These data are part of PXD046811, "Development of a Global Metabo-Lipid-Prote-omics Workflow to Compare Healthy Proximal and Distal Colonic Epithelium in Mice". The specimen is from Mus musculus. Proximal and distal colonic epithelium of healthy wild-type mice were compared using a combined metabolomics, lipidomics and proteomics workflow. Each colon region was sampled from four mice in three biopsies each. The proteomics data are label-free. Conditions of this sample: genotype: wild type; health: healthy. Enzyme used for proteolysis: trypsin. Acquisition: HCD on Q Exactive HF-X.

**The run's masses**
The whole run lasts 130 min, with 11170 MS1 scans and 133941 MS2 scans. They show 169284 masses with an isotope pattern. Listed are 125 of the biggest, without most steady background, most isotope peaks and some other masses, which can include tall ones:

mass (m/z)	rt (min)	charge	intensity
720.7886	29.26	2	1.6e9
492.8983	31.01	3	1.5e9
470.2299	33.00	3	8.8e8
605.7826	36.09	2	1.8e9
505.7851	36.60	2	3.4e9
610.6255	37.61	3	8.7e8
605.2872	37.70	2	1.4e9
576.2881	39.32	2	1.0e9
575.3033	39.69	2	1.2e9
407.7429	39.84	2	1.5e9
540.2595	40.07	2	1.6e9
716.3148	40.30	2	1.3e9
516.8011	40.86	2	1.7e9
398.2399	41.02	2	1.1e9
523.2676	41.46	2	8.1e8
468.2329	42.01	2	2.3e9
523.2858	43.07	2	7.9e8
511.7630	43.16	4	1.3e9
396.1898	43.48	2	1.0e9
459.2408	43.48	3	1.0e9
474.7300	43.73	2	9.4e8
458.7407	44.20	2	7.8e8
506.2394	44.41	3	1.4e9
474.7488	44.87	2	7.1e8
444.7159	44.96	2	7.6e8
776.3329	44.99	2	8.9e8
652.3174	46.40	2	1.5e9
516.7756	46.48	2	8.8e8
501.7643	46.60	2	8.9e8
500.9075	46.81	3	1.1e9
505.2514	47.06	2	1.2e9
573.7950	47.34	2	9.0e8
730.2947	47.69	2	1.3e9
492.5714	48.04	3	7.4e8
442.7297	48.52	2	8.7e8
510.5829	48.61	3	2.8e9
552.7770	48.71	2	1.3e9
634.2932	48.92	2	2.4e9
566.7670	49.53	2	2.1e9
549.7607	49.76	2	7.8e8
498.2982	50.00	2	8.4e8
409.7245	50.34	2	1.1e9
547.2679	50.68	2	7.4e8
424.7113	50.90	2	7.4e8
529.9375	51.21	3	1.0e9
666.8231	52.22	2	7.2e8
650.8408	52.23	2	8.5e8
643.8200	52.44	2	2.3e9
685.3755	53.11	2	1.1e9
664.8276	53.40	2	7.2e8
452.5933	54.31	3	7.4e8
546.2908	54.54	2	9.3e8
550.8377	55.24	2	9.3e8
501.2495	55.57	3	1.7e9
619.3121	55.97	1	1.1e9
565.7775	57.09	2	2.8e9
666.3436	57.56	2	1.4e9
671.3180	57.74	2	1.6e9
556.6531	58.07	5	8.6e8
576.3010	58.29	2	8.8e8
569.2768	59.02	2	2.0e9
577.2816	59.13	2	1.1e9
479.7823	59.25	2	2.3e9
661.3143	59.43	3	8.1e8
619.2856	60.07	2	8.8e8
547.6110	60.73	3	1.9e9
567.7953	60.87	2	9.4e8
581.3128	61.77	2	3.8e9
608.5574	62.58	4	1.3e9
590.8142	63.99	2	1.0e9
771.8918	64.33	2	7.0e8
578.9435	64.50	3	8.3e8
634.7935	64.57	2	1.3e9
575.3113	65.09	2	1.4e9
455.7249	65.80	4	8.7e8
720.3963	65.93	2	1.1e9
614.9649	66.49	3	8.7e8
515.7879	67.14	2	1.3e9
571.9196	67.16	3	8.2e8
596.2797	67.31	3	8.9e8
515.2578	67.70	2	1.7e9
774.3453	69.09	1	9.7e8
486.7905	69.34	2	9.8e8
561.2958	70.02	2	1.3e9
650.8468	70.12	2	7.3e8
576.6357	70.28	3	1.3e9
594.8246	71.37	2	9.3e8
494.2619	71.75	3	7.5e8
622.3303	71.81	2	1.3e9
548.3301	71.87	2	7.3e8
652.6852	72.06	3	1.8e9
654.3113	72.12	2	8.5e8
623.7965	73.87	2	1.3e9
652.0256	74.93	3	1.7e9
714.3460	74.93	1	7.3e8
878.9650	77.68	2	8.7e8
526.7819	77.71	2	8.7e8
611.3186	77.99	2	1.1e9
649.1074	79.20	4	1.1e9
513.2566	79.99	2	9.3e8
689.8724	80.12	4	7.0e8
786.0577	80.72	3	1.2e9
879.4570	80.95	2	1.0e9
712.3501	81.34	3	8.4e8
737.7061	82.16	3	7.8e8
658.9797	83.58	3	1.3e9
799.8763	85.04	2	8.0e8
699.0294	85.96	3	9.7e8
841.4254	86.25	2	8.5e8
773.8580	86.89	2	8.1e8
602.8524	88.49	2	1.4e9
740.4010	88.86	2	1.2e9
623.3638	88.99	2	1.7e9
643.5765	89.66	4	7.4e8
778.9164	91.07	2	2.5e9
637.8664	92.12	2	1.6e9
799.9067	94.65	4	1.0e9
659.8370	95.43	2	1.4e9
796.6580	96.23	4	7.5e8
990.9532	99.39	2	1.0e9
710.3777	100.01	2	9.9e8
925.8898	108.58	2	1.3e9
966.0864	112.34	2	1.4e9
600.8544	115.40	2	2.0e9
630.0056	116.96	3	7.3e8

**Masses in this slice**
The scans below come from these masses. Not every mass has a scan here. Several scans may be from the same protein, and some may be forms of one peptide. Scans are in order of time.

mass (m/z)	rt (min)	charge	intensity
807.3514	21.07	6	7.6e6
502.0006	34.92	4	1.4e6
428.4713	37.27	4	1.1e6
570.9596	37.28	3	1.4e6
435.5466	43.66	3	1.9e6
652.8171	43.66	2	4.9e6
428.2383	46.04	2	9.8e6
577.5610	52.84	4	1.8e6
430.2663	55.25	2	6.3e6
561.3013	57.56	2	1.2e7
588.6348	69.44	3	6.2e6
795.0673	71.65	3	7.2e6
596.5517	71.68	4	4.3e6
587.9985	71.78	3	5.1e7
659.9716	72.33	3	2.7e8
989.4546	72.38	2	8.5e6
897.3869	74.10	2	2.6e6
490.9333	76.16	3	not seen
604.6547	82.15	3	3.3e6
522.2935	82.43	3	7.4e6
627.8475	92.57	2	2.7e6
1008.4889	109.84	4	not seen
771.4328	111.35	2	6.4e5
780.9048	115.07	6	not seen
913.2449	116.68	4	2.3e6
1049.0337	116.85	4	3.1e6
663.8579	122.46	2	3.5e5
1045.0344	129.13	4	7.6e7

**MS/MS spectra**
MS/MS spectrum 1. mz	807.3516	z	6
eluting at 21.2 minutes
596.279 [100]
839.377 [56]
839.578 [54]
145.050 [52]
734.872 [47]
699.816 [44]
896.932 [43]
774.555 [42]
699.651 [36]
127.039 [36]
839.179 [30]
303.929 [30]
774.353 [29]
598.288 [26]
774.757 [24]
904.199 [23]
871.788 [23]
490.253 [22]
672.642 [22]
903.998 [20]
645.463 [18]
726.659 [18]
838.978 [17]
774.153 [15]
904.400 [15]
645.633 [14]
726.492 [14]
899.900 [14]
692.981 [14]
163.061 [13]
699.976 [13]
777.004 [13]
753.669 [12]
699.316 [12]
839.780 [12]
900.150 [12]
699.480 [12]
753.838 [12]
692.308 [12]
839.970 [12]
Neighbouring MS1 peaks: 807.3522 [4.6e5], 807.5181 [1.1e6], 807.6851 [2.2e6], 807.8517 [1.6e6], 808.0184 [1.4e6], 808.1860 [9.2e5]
Potential peptides: unknown

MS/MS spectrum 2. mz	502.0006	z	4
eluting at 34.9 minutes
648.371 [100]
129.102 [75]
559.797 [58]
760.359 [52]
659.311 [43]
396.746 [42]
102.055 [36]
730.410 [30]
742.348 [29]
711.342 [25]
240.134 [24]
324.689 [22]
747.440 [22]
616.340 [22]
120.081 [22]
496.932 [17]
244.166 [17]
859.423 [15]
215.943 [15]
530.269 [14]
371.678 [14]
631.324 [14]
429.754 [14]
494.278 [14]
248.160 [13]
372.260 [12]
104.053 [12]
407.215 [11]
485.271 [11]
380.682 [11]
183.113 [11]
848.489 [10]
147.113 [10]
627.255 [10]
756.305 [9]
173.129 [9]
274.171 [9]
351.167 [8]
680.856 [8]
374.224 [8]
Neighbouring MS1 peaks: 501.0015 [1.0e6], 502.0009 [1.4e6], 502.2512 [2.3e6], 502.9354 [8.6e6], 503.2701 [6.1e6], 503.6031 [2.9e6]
Potential peptides:
1. EKEEEELMEKPQKETK | 99%
Protein: Protein Red (Ik, Q9Z1M8)
Fragment ions:
* 129.102 = y1-H2O
* 559.797 = y9++
* 102.055 = a1
* 730.410 = y6
* 240.134 = b2-H2O
* 616.340 = y10++
* 429.754 = y7++
* 494.278 = y8++
* 248.160 = y2
* 104.053 = M immonium
* 485.271 = y8-H2O++
* 147.113 = y1
* 627.255 = b5-H2O
* 756.305 = b6-H2O
* 680.856 = y11++
Probable co-eluting peptide: NRTGTETVFEKPK (3+), giving y2 244.166, y3 372.260, b5 530.269, y5 648.371, b6 659.311, y6 747.440, b7 760.359, y7 848.489, b8 859.423

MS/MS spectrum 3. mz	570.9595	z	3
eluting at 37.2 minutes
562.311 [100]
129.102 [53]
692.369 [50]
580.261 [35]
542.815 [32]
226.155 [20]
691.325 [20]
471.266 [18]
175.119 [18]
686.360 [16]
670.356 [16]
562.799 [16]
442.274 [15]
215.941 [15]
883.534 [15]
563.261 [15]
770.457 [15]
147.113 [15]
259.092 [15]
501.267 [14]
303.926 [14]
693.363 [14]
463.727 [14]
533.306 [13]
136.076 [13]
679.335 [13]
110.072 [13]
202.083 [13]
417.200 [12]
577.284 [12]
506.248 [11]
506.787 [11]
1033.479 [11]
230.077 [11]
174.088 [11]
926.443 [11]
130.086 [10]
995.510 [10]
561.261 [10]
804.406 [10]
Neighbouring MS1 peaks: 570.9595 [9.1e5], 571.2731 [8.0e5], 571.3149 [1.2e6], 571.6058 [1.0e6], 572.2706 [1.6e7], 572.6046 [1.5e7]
Potential peptides:
1. GKHAAFQADVSQGPAAR | 90%
Protein: (3R)-3-hydroxyacyl-CoA dehydrogenase (Hsd17b8, P50171)
Fragment ions:
* 471.266 = y5
* 175.119 = y1
* 686.360 = y7
* 463.727 = b9++
* 110.072 = H immonium
* 926.443 = b9

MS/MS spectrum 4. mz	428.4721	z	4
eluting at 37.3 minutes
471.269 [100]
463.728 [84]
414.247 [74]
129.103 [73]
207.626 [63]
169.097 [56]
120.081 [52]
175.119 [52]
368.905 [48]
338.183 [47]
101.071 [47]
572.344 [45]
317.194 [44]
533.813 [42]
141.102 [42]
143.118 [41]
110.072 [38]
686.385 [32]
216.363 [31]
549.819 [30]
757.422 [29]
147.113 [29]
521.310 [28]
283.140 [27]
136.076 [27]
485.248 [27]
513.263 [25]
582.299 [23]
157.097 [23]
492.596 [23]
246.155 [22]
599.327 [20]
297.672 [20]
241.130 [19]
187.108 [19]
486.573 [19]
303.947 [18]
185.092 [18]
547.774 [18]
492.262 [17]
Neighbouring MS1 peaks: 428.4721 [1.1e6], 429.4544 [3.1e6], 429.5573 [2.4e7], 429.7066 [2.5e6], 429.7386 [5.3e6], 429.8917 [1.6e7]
The same neutral mass as scan 3, in a different charge state and at about the same time. The peaks in common include scan 3's b9++, y1 and y5.
Potential peptides:
1. GKHAAFQADVSQGPAAR | 99%
Protein: (3R)-3-hydroxyacyl-CoA dehydrogenase (Hsd17b8, P50171)
Fragment ions:
* 471.269 = y5
* 463.728 = b9++
* 414.247 = y4
* 207.626 = y4++
* 169.097 = b2-NH3
* 120.081 = F immonium
* 175.119 = y1
* 101.071 = Q immonium
* 317.194 = y3
* 110.072 = H immonium
* 283.140 = int QGP
* 513.263 = b10++
* 582.299 = y6-NH3
* 246.155 = y2
* 599.327 = y6
* 187.108 = int VS
* 547.774 = b11-H2O++

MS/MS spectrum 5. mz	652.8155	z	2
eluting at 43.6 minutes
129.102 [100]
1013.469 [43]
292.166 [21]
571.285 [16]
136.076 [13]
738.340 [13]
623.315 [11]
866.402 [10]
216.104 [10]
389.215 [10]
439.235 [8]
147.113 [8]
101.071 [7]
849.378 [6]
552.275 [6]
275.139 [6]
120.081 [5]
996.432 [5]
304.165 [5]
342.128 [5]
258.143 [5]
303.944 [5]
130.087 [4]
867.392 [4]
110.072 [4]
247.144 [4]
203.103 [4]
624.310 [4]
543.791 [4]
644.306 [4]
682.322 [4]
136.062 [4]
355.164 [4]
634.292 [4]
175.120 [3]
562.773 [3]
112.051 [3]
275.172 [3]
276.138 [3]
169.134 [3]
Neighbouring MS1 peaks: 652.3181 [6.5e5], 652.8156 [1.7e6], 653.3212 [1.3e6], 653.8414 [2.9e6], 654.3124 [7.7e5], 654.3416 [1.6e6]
Potential peptides:
1. YKFQDAYNQK | 99%
Protein: Beta-1,4 N-acetylgalactosaminyltransferase 2 (B4galnt2, Q09199)
Fragment ions:
* 129.102 = y1-H2O
* 1013.469 = y8
* 292.166 = b2
* 571.285 = y9++
* 136.076 = Y immonium
* 738.340 = y6
* 623.315 = y5
* 866.402 = y7
* 389.215 = y3
* 439.235 = b3
* 147.113 = y1
* 101.071 = Q immonium
* 849.378 = y7-NH3
* 552.275 = y4
* 275.139 = b2-NH3
* 120.081 = F immonium
* 258.143 = y2-NH3
* 130.087 = y1-NH3
* 644.306 = prec-NH3++
* 682.322 = b5
* 562.773 = y9-NH3++
* 275.172 = y2

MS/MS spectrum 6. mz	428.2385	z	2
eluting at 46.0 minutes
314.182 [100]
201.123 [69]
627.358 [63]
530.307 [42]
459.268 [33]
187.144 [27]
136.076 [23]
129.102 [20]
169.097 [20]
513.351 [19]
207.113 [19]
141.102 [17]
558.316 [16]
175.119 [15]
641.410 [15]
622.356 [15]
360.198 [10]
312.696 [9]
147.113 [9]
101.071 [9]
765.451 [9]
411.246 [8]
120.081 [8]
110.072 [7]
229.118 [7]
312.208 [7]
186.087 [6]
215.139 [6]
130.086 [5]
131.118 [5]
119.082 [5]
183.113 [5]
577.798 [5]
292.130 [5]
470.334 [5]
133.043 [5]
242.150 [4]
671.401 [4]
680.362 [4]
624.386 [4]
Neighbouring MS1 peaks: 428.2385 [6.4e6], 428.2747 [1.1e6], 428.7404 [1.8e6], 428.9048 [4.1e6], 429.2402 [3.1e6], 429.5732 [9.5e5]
Potential peptides:
1. DLPAVNAR | 99%
Protein: Beta-1,4 N-acetylgalactosaminyltransferase 2 (B4galnt2, Q09199)
Fragment ions:
* 314.182 = y6++
* 201.123 = a2
* 627.358 = y6
* 530.307 = y5
* 459.268 = y4
* 169.097 = int PA
* 141.102 = int PA-CO
* 175.119 = y1
* 360.198 = y3
* 229.118 = b2
* 186.087 = int NA

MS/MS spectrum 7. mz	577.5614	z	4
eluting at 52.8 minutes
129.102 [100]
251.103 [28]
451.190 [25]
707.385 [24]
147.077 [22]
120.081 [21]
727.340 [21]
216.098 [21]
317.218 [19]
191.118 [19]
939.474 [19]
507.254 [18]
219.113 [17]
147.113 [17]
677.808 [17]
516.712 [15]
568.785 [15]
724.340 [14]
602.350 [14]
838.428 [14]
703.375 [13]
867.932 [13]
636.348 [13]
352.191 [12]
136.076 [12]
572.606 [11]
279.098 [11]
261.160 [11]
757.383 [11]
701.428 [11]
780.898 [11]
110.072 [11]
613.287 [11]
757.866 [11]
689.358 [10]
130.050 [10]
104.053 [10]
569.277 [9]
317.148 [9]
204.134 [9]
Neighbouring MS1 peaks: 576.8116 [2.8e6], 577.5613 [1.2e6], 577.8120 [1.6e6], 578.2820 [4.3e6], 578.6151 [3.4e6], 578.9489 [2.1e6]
Potential peptides:
1. IKAFLSSPEHVNRPINGN(deam)GKQ | 25%
2. IKAFLSSPEHVNRPIN(deam)GNGKQ | 25%
3. IKAFLSSPEHVN(deam)RPINGNGKQ | 5%
Positional isomers that this scan does not fully resolve.
Protein: Glutathione S-transferase P 1 (Gstp1, P19157) (or a close relative), if the peptide is right
Fragment ions under the best match:
* 147.077 = y1
* 120.081 = F immonium
* 867.932 = y16++
* 780.898 = y14++
* 110.072 = H immonium
* 689.358 = y19+++
* 130.050 = y1-NH3

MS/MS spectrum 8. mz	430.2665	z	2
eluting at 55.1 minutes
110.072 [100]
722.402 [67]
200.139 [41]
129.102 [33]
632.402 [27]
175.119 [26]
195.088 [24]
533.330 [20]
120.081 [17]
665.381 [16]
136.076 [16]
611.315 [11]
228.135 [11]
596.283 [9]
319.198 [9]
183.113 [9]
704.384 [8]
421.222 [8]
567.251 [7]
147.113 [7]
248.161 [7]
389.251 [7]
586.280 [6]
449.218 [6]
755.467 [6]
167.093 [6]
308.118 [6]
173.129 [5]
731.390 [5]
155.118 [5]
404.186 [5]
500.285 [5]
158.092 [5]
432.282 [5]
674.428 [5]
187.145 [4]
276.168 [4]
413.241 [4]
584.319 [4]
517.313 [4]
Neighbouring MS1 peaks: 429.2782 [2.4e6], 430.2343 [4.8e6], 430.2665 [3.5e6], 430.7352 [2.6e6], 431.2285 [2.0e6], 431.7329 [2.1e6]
Potential peptides:
1. NLVTIATK | 99%
Protein: Beta-1,4 N-acetylgalactosaminyltransferase 2 (B4galnt2, Q09199)
Fragment ions:
* 200.139 = a2
* 129.102 = y1-H2O
* 632.402 = y6
* 533.330 = y5
* 228.135 = b2
* 319.198 = y3
* 147.113 = y1
* 248.161 = y2
* 432.282 = y4

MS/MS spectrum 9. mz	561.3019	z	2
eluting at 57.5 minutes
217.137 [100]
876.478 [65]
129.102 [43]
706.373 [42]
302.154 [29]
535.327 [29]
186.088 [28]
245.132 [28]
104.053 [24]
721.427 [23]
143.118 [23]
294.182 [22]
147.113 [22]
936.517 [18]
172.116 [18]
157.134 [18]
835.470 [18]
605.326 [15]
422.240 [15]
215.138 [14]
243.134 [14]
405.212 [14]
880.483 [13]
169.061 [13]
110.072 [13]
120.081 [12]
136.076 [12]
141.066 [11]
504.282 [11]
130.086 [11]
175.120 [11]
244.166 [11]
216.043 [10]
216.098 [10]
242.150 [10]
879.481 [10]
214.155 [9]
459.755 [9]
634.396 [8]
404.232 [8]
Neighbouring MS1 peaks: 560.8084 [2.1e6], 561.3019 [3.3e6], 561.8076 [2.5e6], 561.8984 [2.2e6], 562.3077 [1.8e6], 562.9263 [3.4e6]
Potential peptides:
1. ANTNSVIQFK | 99%
Protein: Beta-1,4 N-acetylgalactosaminyltransferase 2 (B4galnt2, Q09199)
Fragment ions:
* 129.102 = y1-H2O
* 535.327 = y4
* 186.088 = b2
* 721.427 = y6
* 294.182 = y2
* 147.113 = y1
* 936.517 = y8
* 835.470 = y7
* 422.240 = y3
* 405.212 = y3-NH3
* 169.061 = b2-NH3
* 120.081 = F immonium
* 130.086 = y1-NH3
* 459.755 = y8-H2O++
* 634.396 = y5
* 404.232 = y3-H2O

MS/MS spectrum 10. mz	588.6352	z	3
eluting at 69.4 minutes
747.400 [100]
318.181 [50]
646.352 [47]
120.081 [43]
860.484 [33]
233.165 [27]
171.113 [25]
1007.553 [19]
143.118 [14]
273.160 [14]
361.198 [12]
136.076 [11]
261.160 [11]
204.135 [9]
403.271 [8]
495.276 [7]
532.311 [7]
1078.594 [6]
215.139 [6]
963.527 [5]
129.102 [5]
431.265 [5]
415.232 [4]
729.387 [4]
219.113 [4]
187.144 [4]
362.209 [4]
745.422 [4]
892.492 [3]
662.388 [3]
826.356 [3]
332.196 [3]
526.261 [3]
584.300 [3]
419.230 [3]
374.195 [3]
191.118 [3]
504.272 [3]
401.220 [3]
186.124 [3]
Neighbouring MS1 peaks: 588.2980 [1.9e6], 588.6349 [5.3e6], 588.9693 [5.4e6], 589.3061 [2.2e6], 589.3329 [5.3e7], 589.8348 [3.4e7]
Potential peptides:
1. GKYVTLIYTN(deam)YENGK | 15%
2. GKYVTLIYTNYEN(deam)GK | 10%
Positional isomers that this scan does not fully resolve.
Protein: Glutathione S-transferase P 1 (Gstp1, P19157), if the peptide is right
Fragment ions under the best match:
* 318.181 = y3
* 136.076 = Y immonium
* 204.135 = y2
* 129.102 = y1-H2O
* 662.388 = b6
* 826.356 = y7
* 186.124 = b2

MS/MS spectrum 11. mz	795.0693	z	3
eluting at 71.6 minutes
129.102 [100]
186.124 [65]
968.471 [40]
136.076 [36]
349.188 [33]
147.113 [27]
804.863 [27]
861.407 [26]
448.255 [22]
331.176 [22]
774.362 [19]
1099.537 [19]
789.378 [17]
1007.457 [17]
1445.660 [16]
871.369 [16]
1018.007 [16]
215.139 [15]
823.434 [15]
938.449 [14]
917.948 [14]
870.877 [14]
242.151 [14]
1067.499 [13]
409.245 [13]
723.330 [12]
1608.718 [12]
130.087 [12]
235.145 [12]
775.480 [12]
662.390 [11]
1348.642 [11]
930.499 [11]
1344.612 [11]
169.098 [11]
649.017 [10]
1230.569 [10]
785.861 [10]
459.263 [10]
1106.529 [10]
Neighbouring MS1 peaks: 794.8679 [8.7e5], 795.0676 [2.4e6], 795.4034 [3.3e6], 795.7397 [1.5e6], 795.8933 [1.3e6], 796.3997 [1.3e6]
Potential peptides:
1. GKYVTLIYTNYEN(deam)GKNDYVK | 98%
Protein: Glutathione S-transferase P 1 (Gstp1, P19157)
Fragment ions:
* 129.102 = y1-H2O
* 186.124 = b2
* 968.471 = y16++
* 136.076 = Y immonium
* 349.188 = b3
* 147.113 = y1
* 804.863 = y13++
* 861.407 = y14++
* 448.255 = b4
* 331.176 = b3-H2O
* 1099.537 = y18++
* 1445.660 = y12
* 1018.007 = y17++
* 215.139 = int TL
* 823.434 = y7
* 938.449 = y8
* 917.948 = y15++
* 1067.499 = y9
* 409.245 = y3
* 723.330 = y12++
* 1608.718 = y13
* 130.087 = y1-NH3
* 775.480 = b7
* 662.390 = b6
* 1344.612 = y11
* 169.098 = b2-NH3
* 1230.569 = y10

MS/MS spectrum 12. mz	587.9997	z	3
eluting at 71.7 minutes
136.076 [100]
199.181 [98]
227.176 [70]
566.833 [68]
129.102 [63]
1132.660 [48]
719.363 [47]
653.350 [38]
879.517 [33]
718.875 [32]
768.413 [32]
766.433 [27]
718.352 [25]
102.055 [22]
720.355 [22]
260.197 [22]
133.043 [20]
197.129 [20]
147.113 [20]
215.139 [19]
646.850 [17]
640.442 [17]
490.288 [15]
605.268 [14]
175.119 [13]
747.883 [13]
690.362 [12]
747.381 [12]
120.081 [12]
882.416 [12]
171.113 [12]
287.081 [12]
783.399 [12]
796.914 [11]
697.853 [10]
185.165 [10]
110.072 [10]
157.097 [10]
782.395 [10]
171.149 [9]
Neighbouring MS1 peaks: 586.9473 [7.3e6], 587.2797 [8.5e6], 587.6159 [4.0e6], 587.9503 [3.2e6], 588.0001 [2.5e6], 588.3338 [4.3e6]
Potential peptides:
1. LLVGSC(cam)PGVIINHQVR | 99%
Protein: Beta-1,4 N-acetylgalactosaminyltransferase 2 (B4galnt2, Q09199)
Fragment ions:
* 199.181 = a2
* 227.176 = b2
* 566.833 = y10++
* 129.102 = int VG-CO
* 1132.660 = y10
* 653.350 = y5
* 879.517 = y7
* 718.875 = y13++
* 768.413 = y14++
* 766.433 = y6
* 133.043 = C(cam) immonium
* 646.850 = y11++
* 175.119 = y1
* 690.362 = y12++
* 110.072 = H immonium
* 157.097 = int VG

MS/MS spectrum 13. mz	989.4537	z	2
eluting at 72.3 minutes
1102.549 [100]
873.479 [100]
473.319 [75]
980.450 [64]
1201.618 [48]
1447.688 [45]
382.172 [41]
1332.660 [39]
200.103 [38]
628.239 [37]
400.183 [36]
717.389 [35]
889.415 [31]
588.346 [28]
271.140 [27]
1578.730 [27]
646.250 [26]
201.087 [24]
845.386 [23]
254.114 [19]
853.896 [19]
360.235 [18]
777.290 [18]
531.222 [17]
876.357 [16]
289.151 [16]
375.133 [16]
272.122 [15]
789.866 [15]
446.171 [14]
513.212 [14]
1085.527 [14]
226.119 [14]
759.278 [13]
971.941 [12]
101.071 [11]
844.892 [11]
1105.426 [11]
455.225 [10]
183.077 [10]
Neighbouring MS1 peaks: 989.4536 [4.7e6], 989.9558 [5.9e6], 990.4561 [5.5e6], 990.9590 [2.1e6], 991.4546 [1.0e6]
Potential peptides:
1. EAAQMDMVNDGVEDLRGK | 99%
Protein: Glutathione S-transferase P 1 (Gstp1, P19157)
Fragment ions:
* 1102.549 = y10
* 873.479 = y8
* 473.319 = y4
* 980.450 = prec-H2O++
* 1201.618 = y11
* 1447.688 = y13
* 382.172 = b4-H2O
* 1332.660 = y12
* 200.103 = int AQ
* 628.239 = b6-H2O
* 400.183 = b4
* 717.389 = y6
* 889.415 = y16++
* 588.346 = y5
* 271.140 = int AAQ
* 1578.730 = y14
* 646.250 = b6
* 201.087 = b2
* 845.386 = y15-NH3++
* 254.114 = b3-H2O
* 853.896 = y15++
* 360.235 = y3
* 777.290 = b7
* 531.222 = b5
* 876.357 = b8
* 375.133 = int QMD
* 272.122 = b3
* 789.866 = y14++
* 446.171 = int AQMD
* 513.212 = b5-H2O
* 1085.527 = y10-NH3
* 759.278 = b7-H2O
* 101.071 = Q immonium
* 844.892 = y15-H2O++
* 1105.426 = b10
* 183.077 = b2-H2O

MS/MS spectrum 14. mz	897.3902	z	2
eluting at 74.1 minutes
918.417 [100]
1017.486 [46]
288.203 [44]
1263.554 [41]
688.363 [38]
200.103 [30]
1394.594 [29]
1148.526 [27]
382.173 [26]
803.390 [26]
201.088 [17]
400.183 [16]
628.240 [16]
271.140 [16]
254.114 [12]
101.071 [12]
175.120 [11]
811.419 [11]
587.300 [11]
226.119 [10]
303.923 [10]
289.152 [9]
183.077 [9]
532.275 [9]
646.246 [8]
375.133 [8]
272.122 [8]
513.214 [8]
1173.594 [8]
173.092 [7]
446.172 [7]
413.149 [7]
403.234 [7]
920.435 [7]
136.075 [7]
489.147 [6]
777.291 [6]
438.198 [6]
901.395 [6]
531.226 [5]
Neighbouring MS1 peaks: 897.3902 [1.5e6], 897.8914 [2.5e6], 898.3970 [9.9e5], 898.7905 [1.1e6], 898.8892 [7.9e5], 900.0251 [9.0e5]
Compared with scan 13, this peptide measures about 184.13 Da lighter. Shared peaks include that scan's b2, b3, b4, b5, b6 and b7. Shifted by that mass: that scan's y10 to 918.417 (y8 here), y11 to 1017.486 (y9 here), y12 to 1148.526 (y10 here), y13 to 1263.554 (y11 here), y14 to 1394.594 (y12 here).
Potential peptides:
1. EAAQMDMVN(deam)DGVEDLR | 99%
Protein: Glutathione S-transferase P 1 (Gstp1, P19157)
Fragment ions:
* 918.417 = y8
* 1017.486 = y9
* 288.203 = y2
* 1263.554 = y11
* 688.363 = y6
* 200.103 = int AQ
* 1394.594 = y12
* 1148.526 = y10
* 382.173 = b4-H2O
* 803.390 = y7
* 201.088 = b2
* 400.183 = b4
* 628.240 = b6-H2O
* 271.140 = int AAQ
* 254.114 = b3-H2O
* 101.071 = Q immonium
* 175.120 = y1
* 183.077 = b2-H2O
* 532.275 = y4
* 646.246 = b6
* 375.133 = int QMD
* 272.122 = b3
* 513.214 = b5-H2O
* 173.092 = a2
* 446.172 = int AQMD
* 403.234 = y3
* 777.291 = b7
* 901.395 = y8-NH3
* 531.226 = b5

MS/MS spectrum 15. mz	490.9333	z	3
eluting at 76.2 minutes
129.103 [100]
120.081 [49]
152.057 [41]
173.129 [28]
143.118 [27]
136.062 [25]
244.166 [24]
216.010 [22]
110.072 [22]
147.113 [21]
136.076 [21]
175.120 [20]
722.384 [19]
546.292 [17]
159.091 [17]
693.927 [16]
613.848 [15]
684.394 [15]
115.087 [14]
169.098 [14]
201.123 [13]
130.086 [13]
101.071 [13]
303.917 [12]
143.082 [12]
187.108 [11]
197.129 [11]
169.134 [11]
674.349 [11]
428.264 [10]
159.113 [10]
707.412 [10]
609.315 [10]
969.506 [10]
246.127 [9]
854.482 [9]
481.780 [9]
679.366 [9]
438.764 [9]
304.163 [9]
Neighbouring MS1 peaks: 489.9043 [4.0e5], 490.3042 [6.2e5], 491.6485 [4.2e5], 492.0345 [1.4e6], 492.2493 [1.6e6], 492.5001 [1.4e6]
Potential peptides:
1. VSLTTDFSTFKPK | 99%
Protein: Beta-1,4 N-acetylgalactosaminyltransferase 2 (B4galnt2, Q09199)
Fragment ions:
* 129.103 = y1-H2O
* 120.081 = F immonium
* 244.166 = y2
* 147.113 = y1
* 169.098 = b2-H2O
* 130.086 = y1-NH3
* 187.108 = b2
* 159.113 = a2
* 707.412 = y6
* 969.506 = y8
* 854.482 = y7

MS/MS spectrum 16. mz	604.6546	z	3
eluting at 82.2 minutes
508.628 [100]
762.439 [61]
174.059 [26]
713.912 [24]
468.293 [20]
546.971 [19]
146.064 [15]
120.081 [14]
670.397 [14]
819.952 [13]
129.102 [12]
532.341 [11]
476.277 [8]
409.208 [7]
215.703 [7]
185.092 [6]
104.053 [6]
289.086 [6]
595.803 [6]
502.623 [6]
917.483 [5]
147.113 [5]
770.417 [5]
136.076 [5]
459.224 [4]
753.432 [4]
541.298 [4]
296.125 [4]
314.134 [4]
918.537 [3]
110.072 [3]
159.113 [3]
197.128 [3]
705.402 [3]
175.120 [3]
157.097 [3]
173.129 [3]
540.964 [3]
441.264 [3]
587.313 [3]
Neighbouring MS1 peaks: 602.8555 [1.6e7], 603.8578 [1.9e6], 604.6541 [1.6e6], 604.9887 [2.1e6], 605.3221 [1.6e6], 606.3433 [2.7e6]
Potential peptides:
1. (ac)-MDPSEFKPTPLRVPR | 99%
Protein: DNA repair protein SWI5 homolog (Swi5, A0A0A0MQ99)
Fragment ions:
* 508.628 = y13+++
* 762.439 = y13++
* 174.059 = b1
* 713.912 = y12++
* 468.293 = y8++
* 546.971 = y14+++
* 146.064 = a1
* 120.081 = F immonium
* 670.397 = y11++
* 819.952 = y14++
* 532.341 = y9++
* 476.277 = y12+++
* 185.092 = int PS
* 104.053 = M immonium
* 289.086 = b2
* 753.432 = y13-H2O++
* 296.125 = int PSE-H2O
* 314.134 = int PSE
* 197.128 = int VP
* 705.402 = y12-NH3++
* 175.120 = y1
* 157.097 = int PS-CO

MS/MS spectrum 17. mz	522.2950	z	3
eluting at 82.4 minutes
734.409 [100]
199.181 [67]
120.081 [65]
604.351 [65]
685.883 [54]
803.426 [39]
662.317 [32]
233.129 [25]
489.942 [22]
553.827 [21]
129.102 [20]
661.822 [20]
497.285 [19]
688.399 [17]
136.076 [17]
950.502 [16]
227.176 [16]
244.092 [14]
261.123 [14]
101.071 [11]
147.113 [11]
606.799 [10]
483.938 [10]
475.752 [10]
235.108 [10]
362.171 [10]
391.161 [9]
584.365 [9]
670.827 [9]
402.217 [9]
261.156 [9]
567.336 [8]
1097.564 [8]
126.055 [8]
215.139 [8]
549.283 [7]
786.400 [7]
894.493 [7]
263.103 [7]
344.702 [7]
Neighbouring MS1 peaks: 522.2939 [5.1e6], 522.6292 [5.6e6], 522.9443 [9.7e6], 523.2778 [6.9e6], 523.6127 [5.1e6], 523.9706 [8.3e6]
Potential peptides:
1. PPYTIVYFPVRGR | 99%
Protein: Glutathione S-transferase P 1 (Gstp1, P19157)
Fragment ions:
* 734.409 = y12++
* 120.081 = F immonium
* 604.351 = y10++
* 685.883 = y11++
* 233.129 = int PY-CO
* 489.942 = y12+++
* 553.827 = y9++
* 497.285 = y8++
* 136.076 = Y immonium
* 261.123 = int PY
* 362.171 = int PYT
* 584.365 = y5
* 567.336 = y5-NH3
* 215.139 = int TI
* 894.493 = y7

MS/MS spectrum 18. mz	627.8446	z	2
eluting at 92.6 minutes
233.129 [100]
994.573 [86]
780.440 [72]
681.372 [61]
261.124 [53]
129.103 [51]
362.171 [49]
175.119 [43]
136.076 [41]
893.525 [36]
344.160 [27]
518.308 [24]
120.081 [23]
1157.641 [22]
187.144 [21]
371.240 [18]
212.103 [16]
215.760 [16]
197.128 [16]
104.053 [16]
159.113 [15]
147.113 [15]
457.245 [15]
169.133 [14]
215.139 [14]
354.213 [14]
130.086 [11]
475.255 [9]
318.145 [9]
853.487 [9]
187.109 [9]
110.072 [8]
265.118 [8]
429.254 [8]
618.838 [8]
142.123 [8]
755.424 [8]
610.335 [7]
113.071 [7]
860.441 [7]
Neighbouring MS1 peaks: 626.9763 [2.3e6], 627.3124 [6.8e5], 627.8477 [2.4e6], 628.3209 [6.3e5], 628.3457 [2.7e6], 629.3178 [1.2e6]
Potential peptides:
1. PYTIVYFPVR | 99%
Protein: Glutathione S-transferase P 1 (Gstp1, P19157)
Fragment ions:
* 233.129 = a2
* 994.573 = y8
* 780.440 = y6
* 681.372 = y5
* 261.124 = b2
* 362.171 = b3
* 175.119 = y1
* 136.076 = Y immonium
* 893.525 = y7
* 344.160 = b3-H2O
* 518.308 = y4
* 120.081 = F immonium
* 1157.641 = y9
* 187.144 = int TI-CO
* 371.240 = y3
* 197.128 = int PV
* 457.245 = b4-H2O
* 169.133 = int PV-CO
* 215.139 = int TI
* 354.213 = y3-NH3
* 475.255 = b4
* 265.118 = int YT
* 618.838 = prec-H2O++

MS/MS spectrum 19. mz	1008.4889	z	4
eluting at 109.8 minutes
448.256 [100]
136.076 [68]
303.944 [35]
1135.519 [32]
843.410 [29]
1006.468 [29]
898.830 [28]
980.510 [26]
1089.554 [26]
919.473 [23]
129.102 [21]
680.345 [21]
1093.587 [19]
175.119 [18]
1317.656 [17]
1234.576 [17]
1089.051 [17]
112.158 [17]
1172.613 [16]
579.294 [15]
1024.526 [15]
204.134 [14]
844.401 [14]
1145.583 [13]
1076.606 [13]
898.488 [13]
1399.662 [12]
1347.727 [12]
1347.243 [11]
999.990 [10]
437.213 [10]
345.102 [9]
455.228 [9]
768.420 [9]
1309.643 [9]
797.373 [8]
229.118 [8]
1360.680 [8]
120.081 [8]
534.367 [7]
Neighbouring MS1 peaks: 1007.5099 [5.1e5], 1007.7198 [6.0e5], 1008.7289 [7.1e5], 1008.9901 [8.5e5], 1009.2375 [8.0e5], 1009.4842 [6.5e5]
Potential peptides:
1. KYYPDITVIVADDSKEPLEINDDYVEYYTMPFGK | 90%
Protein: Beta-1,4 N-acetylgalactosaminyltransferase 2 (B4galnt2, Q09199)
Fragment ions:
* 448.256 = y4
* 136.076 = Y immonium
* 1135.519 = y9
* 843.410 = y7
* 1006.468 = y8
* 980.510 = b8
* 1089.554 = b19++ isotope
* 919.473 = b16++
* 129.102 = y1-H2O
* 680.345 = y6
* 1093.587 = b9
* 1317.656 = b23++
* 1234.576 = y10
* 1089.051 = b19++
* 579.294 = y5
* 1024.526 = b18++
* 204.134 = y2
* 1145.583 = b20++
* 437.213 = b3-H2O
* 345.102 = int NDD
* 455.228 = b3
* 229.118 = int DI
* 120.081 = F immonium

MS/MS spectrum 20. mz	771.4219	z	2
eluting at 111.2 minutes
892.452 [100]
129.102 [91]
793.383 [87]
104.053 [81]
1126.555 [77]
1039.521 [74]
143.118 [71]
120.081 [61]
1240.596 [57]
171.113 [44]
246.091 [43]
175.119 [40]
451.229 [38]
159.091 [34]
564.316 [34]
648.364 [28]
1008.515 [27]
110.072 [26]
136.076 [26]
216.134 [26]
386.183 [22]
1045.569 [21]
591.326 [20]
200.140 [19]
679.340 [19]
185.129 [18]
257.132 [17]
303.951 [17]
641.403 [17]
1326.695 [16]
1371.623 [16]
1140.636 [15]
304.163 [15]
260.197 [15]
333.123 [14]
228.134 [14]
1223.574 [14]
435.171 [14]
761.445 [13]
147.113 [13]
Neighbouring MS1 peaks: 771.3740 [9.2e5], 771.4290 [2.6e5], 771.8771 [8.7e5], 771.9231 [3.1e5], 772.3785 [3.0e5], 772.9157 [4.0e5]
Potential peptides:
1. SKWSFLFSLADLK | 90%
Protein: TBC1 domain family member 15 (Tbc1d15, Q9CXF4)
Fragment ions:
* 129.102 = y1-H2O
* 120.081 = F immonium
* 159.091 = W immonium
* 216.134 = b2
* 1326.695 = y11
* 1140.636 = y10
* 260.197 = y2
* 147.113 = y1

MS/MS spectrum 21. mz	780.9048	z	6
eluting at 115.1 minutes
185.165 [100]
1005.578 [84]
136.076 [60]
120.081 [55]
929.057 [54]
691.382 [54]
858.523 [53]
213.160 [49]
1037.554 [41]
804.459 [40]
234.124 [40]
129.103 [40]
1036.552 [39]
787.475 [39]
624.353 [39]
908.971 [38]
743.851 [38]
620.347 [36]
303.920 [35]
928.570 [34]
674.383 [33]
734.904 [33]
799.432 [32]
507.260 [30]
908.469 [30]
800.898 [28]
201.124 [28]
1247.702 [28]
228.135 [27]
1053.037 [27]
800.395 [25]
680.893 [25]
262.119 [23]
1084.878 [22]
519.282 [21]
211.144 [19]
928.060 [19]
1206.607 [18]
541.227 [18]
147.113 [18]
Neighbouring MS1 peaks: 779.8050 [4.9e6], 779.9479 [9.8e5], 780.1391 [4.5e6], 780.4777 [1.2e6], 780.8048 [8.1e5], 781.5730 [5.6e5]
Potential peptides:
1. VLNFILQHVTYTSTEYYLHKVDTVSMEYESSVAKFPVTIK | 60%
Protein: Beta-1,4 N-acetylgalactosaminyltransferase 2 (B4galnt2, Q09199), if the peptide is right
Fragment ions:
* 185.165 = a2
* 136.076 = Y immonium
* 120.081 = F immonium
* 213.160 = b2
* 129.103 = y1-H2O
* 908.971 = y16++ isotope
* 734.904 = y13++
* 799.432 = y14++
* 908.469 = y16++
* 147.113 = y1

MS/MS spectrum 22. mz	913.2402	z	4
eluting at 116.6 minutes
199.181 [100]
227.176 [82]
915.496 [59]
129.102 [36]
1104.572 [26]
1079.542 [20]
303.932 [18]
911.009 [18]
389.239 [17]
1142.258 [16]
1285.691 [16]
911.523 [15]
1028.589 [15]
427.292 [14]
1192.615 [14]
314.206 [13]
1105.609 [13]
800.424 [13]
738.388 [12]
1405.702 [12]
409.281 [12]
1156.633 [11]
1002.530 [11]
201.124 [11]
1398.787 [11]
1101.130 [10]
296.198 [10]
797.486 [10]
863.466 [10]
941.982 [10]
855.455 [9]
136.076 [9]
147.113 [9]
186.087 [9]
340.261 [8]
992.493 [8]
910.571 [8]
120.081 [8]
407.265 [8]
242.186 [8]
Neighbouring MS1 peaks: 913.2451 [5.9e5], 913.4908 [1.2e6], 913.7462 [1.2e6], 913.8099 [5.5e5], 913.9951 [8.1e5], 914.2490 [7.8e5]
Potential peptides:
1. LIISSDYAYGATGHPGIIPPHATLVFDVELLKLE | 60%
Protein: Peptidyl-prolyl cis-trans isomerase FKBP1A (Fkbp1a, P26883), if the peptide is right
Fragment ions:
* 199.181 = a2
* 227.176 = b2
* 911.009 = y16++
* 389.239 = y3
* 427.292 = b4
* 314.206 = int IIS
* 1105.609 = y9
* 409.281 = b4-H2O
* 201.124 = int IS
* 1101.130 = y20++
* 296.198 = int IIS-H2O
* 863.466 = b8
* 136.076 = Y immonium
* 340.261 = b3
* 120.081 = F immonium
* 242.186 = int LK

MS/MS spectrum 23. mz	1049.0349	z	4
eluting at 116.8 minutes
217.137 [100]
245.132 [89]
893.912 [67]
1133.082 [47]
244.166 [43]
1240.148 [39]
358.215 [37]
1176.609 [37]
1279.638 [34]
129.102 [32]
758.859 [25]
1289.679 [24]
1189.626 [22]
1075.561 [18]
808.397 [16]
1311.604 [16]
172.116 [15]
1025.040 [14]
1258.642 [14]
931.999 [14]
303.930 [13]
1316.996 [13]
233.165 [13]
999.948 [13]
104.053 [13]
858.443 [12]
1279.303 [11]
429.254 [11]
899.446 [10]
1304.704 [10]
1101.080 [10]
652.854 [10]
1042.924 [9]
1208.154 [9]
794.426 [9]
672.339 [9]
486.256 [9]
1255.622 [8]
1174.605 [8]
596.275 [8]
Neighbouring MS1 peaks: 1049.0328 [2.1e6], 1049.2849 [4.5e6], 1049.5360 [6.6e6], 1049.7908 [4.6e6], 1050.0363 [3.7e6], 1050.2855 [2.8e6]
Potential peptides:
1. MLLADQGQSWKEEVVTIDTWM(ox)QGLLKPTC(cam)LYGQLPK | 90%
Protein: Glutathione S-transferase P 1 (Gstp1, P19157) (or a close relative)
Fragment ions:
* 217.137 = a2
* 245.132 = b2
* 1133.082 = y19++
* 244.166 = y2
* 1240.148 = y21++
* 358.215 = b3
* 1176.609 = y10
* 1279.638 = b33+++
* 129.102 = y1-H2O
* 758.859 = b13++
* 1289.679 = y22++
* 1189.626 = y20++
* 1075.561 = y18++
* 808.397 = b14++
* 1025.040 = y17++
* 1258.642 = b11
* 931.999 = y16++
* 1316.996 = y34+++
* 104.053 = M immonium
* 1279.303 = y33+++
* 429.254 = b4
* 899.446 = b16-H2O++
* 1304.704 = y11
* 1101.080 = y19-CH4SO++
* 652.854 = y11++
* 672.339 = b6
* 486.256 = int KEEV
* 1255.622 = y32+++
* 1174.605 = y30+++

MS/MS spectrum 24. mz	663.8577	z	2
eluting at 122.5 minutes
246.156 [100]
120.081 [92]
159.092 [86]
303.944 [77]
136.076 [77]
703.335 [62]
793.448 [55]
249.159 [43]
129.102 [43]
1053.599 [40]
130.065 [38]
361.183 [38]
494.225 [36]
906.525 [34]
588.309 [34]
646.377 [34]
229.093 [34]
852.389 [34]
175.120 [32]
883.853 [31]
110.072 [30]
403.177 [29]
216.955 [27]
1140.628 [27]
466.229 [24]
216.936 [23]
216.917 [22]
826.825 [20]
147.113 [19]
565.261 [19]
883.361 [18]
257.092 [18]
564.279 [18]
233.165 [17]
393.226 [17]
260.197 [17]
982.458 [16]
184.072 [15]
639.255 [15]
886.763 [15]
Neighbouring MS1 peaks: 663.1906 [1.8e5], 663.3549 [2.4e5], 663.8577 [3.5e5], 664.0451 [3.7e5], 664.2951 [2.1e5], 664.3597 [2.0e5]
Compared with scan 20, this peptide measures about 215.13 Da lighter. Shared peaks include that scan's y1, y2 and y10.
Potential peptides:
1. WSFLFSLADLK | 99%
Protein: TBC1 domain family member 15 (Tbc1d15, Q9CXF4)
Fragment ions:
* 120.081 = F immonium
* 159.092 = W immonium
* 793.448 = y7
* 129.102 = y1-H2O
* 1053.599 = y9
* 906.525 = y8
* 646.377 = y6
* 403.177 = b3-H2O
* 1140.628 = y10
* 147.113 = y1
* 260.197 = y2

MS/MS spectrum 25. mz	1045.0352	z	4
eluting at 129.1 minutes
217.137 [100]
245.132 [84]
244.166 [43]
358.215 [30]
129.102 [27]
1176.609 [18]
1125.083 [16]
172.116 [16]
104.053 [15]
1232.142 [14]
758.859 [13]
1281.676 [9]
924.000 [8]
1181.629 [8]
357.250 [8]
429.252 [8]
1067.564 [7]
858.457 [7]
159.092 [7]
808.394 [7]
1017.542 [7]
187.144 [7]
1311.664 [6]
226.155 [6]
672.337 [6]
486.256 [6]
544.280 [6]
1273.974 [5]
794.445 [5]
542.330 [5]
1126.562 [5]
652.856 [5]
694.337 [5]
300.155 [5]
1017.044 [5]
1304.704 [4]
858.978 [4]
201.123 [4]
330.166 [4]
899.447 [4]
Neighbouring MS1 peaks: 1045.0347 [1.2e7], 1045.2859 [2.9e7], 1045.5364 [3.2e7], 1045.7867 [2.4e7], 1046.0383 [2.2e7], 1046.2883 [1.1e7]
Relative to scan 23, the neutral mass is about 16.00 Da lighter. Shared peaks include that scan's b4, b6, b13++, b14++, y2, y10, y11 and y11++. Shifted by that mass, divided by the ion's charge: that scan's y16++ to 924.000, y17++ to 1017.044, y18++ to 1067.564, y19++ to 1125.083, y20++ to 1181.629.
Potential peptides:
1. MLLADQGQSWKEEVVTIDTWMQGLLKPTC(cam)LYGQLPK | 99%
Protein: Glutathione S-transferase P 1 (Gstp1, P19157) (or a close relative)
Fragment ions:
* 217.137 = a2
* 245.132 = b2
* 244.166 = y2
* 358.215 = b3
* 129.102 = y1-H2O
* 1176.609 = y10
* 1125.083 = y19++
* 104.053 = M immonium
* 1232.142 = y21++
* 758.859 = b13++
* 1281.676 = y22++
* 924.000 = y16++
* 1181.629 = y20++
* 357.250 = y3
* 429.252 = b4
* 1067.564 = y18++
* 159.092 = W immonium
* 808.394 = b14++
* 1017.542 = y17++ isotope
* 1311.664 = y34+++
* 226.155 = y2-H2O
* 672.337 = b6
* 486.256 = int KEEV
* 544.280 = b5
* 1273.974 = y33+++
* 794.445 = y14++
* 542.330 = y5
* 652.856 = y11++
* 694.337 = b12++
* 300.155 = int LAD
* 1017.044 = y17++
* 1304.704 = y11
* 201.123 = int VT
* 330.166 = int TID
* 899.447 = b16-H2O++

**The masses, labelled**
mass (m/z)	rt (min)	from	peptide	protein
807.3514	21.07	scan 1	unknown	-
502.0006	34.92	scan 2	EKEEEELMEKPQKETK	Ik
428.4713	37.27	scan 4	GKHAAFQADVSQGPAAR	Hsd17b8
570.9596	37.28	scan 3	GKHAAFQADVSQGPAAR	Hsd17b8
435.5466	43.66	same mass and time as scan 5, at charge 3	YKFQDAYNQK	B4galnt2
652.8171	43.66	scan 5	YKFQDAYNQK	B4galnt2
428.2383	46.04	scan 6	DLPAVNAR	B4galnt2
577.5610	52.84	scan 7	IKAFLSSPEHVNRPINGN(deam)GKQ (only a guess)	Gstp1 (or a close relative), if the peptide is right
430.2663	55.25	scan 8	NLVTIATK	B4galnt2
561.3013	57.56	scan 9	ANTNSVIQFK	B4galnt2
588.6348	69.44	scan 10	GKYVTLIYTN(deam)YENGK (only a guess)	Gstp1, if the peptide is right
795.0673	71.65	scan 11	GKYVTLIYTNYEN(deam)GKNDYVK	Gstp1
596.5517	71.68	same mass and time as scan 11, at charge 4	GKYVTLIYTNYEN(deam)GKNDYVK	Gstp1
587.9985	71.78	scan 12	LLVGSC(cam)PGVIINHQVR	B4galnt2
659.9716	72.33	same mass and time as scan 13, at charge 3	EAAQMDMVNDGVEDLRGK	Gstp1
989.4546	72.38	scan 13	EAAQMDMVNDGVEDLRGK	Gstp1
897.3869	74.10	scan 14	EAAQMDMVN(deam)DGVEDLR	Gstp1
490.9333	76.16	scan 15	VSLTTDFSTFKPK	B4galnt2
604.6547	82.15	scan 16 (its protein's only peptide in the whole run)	(ac)-MDPSEFKPTPLRVPR	Swi5 (rests on one peptide)
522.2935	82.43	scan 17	PPYTIVYFPVRGR	Gstp1
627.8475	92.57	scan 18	PYTIVYFPVR	Gstp1
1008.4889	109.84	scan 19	KYYPDITVIVADDSKEPLEINDDYVEYYTMPFGK	B4galnt2
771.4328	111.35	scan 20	SKWSFLFSLADLK	Tbc1d15
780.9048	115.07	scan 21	VLNFILQHVTYTSTEYYLHKVDTVSMEYESSVAKFPVTIK (uncertain)	B4galnt2, if the peptide is right
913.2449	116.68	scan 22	LIISSDYAYGATGHPGIIPPHATLVFDVELLKLE (uncertain)	Fkbp1a, if the peptide is right
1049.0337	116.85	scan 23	MLLADQGQSWKEEVVTIDTWM(ox)QGLLKPTC(cam)LYGQLPK	Gstp1 (or a close relative)
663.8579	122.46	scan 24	WSFLFSLADLK	Tbc1d15
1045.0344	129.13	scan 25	MLLADQGQSWKEEVVTIDTWMQGLLKPTC(cam)LYGQLPK	Gstp1 (or a close relative)

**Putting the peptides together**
- Scans 5, 6, 8, 9, 12, 15 and 19: 7 peptides of Beta-1,4 N-acetylgalactosaminyltransferase 2 (B4galnt2, Q09199). These scans cover residues 35-47, 94-111, 265-272, 289-322, 452-467 and 487-496 of its 510 residues. Scan 21 may belong here too.
- Scans 11, 13, 14, 17, 18, 23 and 25: 6 peptides of Glutathione S-transferase P 1 (Gstp1, P19157). These scans cover residues 2-14, 20-55 and 86-121 of its 210 residues. 1 of the peptides could also come from a close relative. Scans 7 and 10 may belong here too.
- Scans 20 and 24: 2 peptides of TBC1 domain family member 15 (Tbc1d15, Q9CXF4). These scans cover residues 124-136 of its 671 residues.